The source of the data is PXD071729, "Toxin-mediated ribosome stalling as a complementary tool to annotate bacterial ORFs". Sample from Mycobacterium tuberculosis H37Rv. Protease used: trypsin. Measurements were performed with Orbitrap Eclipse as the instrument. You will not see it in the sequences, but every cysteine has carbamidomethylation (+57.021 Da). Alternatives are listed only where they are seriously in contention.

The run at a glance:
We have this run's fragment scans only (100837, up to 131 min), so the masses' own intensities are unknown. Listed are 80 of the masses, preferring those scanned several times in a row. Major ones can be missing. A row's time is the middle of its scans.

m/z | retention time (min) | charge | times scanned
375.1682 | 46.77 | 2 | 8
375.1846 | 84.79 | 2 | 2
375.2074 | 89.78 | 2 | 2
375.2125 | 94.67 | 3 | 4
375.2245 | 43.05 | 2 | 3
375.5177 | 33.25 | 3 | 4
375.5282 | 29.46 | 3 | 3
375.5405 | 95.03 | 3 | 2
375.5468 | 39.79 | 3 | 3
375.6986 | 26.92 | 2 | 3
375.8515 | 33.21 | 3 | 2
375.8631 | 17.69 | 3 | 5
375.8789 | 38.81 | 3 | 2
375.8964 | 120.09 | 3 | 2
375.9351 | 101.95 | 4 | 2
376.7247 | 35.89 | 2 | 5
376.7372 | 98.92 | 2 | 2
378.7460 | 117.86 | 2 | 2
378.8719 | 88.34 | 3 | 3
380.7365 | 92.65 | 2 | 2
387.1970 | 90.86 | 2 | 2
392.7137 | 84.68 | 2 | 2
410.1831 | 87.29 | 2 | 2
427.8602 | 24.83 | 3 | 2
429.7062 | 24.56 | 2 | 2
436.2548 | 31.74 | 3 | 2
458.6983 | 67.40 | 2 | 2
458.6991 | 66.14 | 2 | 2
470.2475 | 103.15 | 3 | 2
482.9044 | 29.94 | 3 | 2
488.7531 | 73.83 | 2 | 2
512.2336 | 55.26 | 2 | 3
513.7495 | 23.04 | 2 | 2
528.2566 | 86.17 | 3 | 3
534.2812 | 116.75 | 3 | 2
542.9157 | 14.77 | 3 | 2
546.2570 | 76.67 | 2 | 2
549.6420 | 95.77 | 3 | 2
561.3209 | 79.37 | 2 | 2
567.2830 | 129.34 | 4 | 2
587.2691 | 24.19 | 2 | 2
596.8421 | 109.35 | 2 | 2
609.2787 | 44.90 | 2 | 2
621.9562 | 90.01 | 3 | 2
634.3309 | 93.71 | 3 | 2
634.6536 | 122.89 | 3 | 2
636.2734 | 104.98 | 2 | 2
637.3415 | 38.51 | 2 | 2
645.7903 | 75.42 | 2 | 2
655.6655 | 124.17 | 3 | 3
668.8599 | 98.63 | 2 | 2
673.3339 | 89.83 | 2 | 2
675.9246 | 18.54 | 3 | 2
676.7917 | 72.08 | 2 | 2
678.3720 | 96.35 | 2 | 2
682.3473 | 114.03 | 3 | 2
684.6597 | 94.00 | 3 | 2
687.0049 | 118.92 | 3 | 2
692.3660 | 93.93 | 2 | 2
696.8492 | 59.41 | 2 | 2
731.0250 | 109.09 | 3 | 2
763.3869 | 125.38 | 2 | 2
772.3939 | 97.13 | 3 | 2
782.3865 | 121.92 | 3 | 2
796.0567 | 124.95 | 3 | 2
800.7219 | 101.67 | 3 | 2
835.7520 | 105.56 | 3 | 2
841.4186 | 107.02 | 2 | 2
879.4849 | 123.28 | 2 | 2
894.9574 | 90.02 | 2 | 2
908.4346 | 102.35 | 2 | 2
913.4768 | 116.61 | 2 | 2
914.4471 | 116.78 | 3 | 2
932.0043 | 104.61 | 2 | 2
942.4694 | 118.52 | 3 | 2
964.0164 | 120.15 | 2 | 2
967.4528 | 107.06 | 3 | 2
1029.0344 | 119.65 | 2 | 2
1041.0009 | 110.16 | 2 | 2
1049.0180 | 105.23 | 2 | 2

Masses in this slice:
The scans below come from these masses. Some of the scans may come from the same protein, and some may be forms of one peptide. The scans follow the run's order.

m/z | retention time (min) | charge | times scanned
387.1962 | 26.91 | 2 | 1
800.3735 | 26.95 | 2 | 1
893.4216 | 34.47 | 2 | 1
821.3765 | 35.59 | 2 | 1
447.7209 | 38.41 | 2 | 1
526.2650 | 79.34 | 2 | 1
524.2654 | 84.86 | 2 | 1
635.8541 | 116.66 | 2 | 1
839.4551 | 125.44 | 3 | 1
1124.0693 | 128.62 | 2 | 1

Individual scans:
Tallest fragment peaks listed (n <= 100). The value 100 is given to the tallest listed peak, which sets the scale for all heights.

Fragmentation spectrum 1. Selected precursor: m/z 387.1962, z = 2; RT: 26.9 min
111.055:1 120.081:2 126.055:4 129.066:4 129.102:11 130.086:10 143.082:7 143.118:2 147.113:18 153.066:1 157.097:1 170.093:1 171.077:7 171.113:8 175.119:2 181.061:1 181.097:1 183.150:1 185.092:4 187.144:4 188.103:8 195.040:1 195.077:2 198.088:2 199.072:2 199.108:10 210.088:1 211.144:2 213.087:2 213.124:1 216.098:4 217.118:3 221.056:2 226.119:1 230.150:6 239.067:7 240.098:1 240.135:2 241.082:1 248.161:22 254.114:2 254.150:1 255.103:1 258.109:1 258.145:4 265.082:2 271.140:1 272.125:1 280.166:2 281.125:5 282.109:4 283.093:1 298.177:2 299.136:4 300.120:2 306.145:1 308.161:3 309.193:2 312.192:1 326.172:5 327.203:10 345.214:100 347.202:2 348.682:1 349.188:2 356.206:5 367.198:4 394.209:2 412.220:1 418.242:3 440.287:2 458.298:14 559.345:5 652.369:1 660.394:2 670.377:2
Assigned peaks: no assignments
Interpretation: not identified

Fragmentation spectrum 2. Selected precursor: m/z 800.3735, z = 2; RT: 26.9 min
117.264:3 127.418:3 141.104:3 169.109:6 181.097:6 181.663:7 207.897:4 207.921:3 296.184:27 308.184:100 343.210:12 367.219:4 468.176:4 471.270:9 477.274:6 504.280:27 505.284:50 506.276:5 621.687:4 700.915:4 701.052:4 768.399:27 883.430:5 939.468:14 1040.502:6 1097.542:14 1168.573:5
Assigned peaks: y3 (343.210) | y4 (471.270) | y7 (768.399) | y9 (939.468) | y11 (1097.542) | y12 (1168.573)
Interpretation: TTNDAGTGNPAEQPAR (90%)
From: Phosphatidate cytidylyltransferase (cdsA, P9WPF7)

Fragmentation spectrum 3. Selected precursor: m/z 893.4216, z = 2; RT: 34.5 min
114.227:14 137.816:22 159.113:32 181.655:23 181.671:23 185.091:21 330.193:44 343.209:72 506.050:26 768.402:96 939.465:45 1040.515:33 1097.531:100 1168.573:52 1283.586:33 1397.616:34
Against scan 2, this peptide measures about 186.10 Da heavier. The peaks in common include that scan's y3, y7, y9, y11 and y12.
Assigned peaks: y3 (343.209) | y7 (768.402) | y9 (939.465) | y10 (1040.515) | y11 (1097.531) | y12 (1168.573) | y13 (1283.586) | a2 (159.113)
Interpretation: SVTTNDAGTGNPAEQPAR (90%)
From: Phosphatidate cytidylyltransferase (cdsA, P9WPF7)

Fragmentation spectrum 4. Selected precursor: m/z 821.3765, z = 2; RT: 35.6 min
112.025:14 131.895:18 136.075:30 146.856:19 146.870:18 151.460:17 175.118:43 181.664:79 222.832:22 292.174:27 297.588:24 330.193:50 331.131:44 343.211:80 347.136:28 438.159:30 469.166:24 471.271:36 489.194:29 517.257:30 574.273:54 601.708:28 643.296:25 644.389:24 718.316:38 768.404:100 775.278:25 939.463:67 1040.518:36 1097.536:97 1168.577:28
Relative to scan 2, the neutral mass is about 42.01 Da heavier. The peaks in common include scan 2's y3, y4, y7, y9, y11 and y12.
Assigned peaks: y1 (175.118) | y3 (343.211) | y4 (471.271) | y7 (768.404) | y9 (939.463) | y10 (1040.518) | y11 (1097.536) | y12 (1168.577)
Interpretation: (ac)-TTNDAGTGNPAEQPAR (99%)
From: Phosphatidate cytidylyltransferase (cdsA, P9WPF7)

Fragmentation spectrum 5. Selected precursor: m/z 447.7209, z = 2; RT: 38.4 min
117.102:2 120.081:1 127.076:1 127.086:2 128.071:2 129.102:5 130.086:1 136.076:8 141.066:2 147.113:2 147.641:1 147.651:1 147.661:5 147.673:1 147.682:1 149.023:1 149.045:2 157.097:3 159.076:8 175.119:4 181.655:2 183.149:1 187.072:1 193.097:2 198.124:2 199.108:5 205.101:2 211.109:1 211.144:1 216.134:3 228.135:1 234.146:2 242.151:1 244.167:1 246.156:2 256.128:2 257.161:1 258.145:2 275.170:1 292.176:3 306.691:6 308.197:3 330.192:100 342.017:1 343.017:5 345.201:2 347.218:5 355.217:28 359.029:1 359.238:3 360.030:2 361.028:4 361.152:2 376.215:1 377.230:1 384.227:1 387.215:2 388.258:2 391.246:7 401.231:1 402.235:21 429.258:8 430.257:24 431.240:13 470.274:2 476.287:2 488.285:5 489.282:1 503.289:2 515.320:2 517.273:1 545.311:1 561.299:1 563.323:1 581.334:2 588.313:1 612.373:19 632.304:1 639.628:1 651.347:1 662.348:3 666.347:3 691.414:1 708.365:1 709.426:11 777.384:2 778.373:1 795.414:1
Assigned peaks: y1 (175.119) | y2 (246.156) | y3 (359.238) | y4 (488.285) | y5 (651.347) | y6 (708.365) | b2 (187.072) | y4-H2O (470.274) | a2 (159.076) | Y immonium (136.076)
Interpretation: EGGYELAR (90%)
From: Putative HTH-type transcriptional regulator Rv1287 (Rv1287, P9WME3)
Looks chimeric with: DAPPLPASK (2+), giving y1 (147.113) | y2 (234.146) | y4 (402.235) | y5 (515.320) | y6 (612.373) | b7 (662.348) | y7 (709.426)

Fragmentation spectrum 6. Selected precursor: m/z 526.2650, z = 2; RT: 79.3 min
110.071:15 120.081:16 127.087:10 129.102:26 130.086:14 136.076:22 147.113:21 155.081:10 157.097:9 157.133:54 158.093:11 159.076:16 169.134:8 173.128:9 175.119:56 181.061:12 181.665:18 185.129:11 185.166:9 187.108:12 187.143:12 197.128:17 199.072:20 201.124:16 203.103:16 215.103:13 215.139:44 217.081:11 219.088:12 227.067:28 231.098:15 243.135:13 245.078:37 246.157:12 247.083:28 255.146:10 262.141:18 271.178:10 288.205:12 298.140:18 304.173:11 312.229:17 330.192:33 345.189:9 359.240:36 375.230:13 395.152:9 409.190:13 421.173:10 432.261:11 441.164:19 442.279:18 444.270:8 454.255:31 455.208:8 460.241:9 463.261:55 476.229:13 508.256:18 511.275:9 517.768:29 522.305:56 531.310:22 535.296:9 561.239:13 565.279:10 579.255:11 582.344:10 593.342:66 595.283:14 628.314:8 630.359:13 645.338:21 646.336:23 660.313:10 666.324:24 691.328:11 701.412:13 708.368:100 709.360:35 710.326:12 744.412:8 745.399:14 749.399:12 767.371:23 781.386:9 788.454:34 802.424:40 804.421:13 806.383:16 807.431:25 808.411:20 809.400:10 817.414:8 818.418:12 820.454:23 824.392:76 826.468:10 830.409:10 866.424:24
Assigned peaks: y1 (175.119) | y2 (246.157) | y4 (565.279) | y5 (666.324) | y6 (767.371) | y7 (824.392) | y1-NH3 (158.093) | y8-H2O(2+) (460.241)
Interpretation: GGIGTTW(kyn)EAR (40%)
From: Possible beta-1,3-glucanase (Rv0315, O07242), if the peptide is right

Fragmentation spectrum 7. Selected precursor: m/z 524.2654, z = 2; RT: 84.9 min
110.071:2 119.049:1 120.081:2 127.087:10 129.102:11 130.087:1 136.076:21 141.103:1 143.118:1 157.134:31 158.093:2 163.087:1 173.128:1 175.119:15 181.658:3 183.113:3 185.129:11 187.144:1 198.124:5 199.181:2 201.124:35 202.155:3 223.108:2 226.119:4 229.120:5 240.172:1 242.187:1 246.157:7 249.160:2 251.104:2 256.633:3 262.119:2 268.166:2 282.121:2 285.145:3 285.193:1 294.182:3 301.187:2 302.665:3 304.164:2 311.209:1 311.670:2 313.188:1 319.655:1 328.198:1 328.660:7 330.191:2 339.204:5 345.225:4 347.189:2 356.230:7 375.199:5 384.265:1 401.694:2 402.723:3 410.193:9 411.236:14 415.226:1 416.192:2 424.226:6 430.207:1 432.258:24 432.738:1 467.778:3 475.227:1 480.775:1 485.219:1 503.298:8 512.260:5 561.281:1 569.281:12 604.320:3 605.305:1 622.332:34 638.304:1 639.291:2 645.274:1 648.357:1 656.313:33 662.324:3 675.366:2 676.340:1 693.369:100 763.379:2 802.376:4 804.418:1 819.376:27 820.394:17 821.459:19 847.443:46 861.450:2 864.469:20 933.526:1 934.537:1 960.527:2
Assigned peaks: y1 (175.119) | y2 (246.157) | y3 (375.199) | y4 (561.281) | y5 (662.324) | y6 (763.379) | y7 (820.394) | b8 (802.376) | y1-NH3 (158.093) | y7-H2O(2+) (401.694)
Interpretation: GGIGTTWEAR (90%)
From: Possible beta-1,3-glucanase (Rv0315, O07242)

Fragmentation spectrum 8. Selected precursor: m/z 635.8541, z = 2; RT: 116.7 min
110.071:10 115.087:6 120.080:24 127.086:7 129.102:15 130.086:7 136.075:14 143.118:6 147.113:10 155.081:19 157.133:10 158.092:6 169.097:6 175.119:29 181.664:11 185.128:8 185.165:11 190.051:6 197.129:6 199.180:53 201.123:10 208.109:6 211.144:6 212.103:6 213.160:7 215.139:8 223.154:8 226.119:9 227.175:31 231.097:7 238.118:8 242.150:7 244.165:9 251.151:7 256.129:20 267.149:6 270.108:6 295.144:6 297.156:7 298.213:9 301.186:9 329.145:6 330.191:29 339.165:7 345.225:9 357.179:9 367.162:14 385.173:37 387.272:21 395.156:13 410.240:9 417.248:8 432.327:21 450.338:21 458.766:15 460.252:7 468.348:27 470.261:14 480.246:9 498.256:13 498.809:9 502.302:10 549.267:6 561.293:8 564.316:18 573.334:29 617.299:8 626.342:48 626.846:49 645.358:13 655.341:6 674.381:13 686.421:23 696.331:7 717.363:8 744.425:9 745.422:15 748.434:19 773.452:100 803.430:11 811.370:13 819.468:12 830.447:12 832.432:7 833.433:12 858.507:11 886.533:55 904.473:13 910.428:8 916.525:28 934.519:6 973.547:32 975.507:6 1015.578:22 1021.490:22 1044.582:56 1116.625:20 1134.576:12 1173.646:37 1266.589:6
Assigned peaks: y1 (175.119) | y3 (387.272) | y4 (502.302) | y5 (573.334) | y6 (686.421) | y7 (773.452) | y8 (886.533) | y9 (1015.578) | y10 (1116.625) | y11 (1173.646) | b2 (155.081) | b3 (256.129) | b4 (385.173) | b5 (498.256) | y1-NH3 (158.092) | b3-H2O (238.118) | b4-H2O (367.162) | b5-H2O (480.246) | a2 (127.086) | a4 (357.179) | a5 (470.261) | p-H2O(2+) (626.846)
Interpretation: PGTEISIADVLR (99%)
From: Putative HTH-type transcriptional regulator Rv1287 (Rv1287, P9WME3)

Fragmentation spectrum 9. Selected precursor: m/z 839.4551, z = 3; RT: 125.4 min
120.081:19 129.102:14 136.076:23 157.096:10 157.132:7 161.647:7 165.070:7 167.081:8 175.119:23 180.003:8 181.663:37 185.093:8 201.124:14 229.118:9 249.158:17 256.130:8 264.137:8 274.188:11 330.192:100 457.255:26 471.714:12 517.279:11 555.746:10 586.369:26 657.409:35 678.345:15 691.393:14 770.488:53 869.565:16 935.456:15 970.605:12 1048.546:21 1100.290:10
Assigned peaks: no assignments
Interpretation: unassigned

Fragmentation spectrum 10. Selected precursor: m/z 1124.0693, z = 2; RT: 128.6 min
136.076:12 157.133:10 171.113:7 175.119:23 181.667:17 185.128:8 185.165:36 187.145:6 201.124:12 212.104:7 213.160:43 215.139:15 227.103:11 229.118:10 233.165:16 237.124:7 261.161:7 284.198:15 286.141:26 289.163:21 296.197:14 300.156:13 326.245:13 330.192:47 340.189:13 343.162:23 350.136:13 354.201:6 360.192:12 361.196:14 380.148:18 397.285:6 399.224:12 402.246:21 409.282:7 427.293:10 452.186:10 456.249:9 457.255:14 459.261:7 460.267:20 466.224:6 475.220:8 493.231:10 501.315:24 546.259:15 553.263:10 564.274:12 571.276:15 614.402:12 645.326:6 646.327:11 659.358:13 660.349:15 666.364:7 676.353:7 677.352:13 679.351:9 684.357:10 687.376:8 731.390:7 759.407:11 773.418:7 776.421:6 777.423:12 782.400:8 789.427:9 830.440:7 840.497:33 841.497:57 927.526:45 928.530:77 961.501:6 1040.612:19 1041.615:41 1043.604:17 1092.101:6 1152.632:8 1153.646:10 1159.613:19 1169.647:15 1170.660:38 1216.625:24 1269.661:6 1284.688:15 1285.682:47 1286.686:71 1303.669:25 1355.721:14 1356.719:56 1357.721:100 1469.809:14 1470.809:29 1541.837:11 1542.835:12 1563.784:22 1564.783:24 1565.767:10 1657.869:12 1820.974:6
Assigned peaks: y1 (175.119) | y2 (361.196) | y3 (460.267) | y6 (789.427) | y10 (1159.613) | y11 (1216.625) | y12 (1303.669) | y14 (1563.784) | y14(2+) (782.400) | b2 (229.118) | b3 (286.141) | b4 (399.224) | b5 (456.249) | b6 (571.276) | b7 (684.357) | b6-H2O (553.263) | a2 (201.124) | Y immonium (136.076) | y14 13C (1564.783)
Interpretation: DIGLGDLPYSGPTTALTDVWR (99%)
From: Putative HTH-type transcriptional regulator Rv1287 (Rv1287, P9WME3)
Looks chimeric with: LVLTYDALADEISPEIVINR (2+), giving b2 (213.160) | y2 (289.163) | b3 (326.245) | y3 (402.246) | b4 (427.293) | y4 (501.315) | y5 (614.402) | b7 (776.421) | y7 (840.497) | y8 (927.526) | y9 (1040.612) | y11 (1284.688) | y12 (1355.721)

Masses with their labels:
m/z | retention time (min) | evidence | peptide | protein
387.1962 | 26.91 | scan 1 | unlabelled | -
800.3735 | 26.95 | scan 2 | TTNDAGTGNPAEQPAR | cdsA
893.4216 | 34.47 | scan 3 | SVTTNDAGTGNPAEQPAR | cdsA
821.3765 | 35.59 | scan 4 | (ac)-TTNDAGTGNPAEQPAR | cdsA
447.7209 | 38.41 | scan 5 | EGGYELAR | Rv1287
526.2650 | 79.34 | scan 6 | GGIGTTW(kyn)EAR (only a guess) | Possible beta-1,3-glucanase (O07242), if the peptide is right
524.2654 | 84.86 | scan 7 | GGIGTTWEAR | Possible beta-1,3-glucanase (O07242)
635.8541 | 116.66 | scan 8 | PGTEISIADVLR | Rv1287
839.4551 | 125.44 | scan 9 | unlabelled | -
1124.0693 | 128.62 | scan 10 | DIGLGDLPYSGPTTALTDVWR | Rv1287

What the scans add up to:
- Scans 2, 3 and 4: 2 peptides of Phosphatidate cytidylyltransferase (cdsA, P9WPF7). These scans cover residues 22-39 of its 328 residues.
- Scans 5, 8 and 10: 3 peptides of Putative HTH-type transcriptional regulator Rv1287 (Rv1287, P9WME3). These scans cover residues 62-81 and 92-112 of its 161 residues.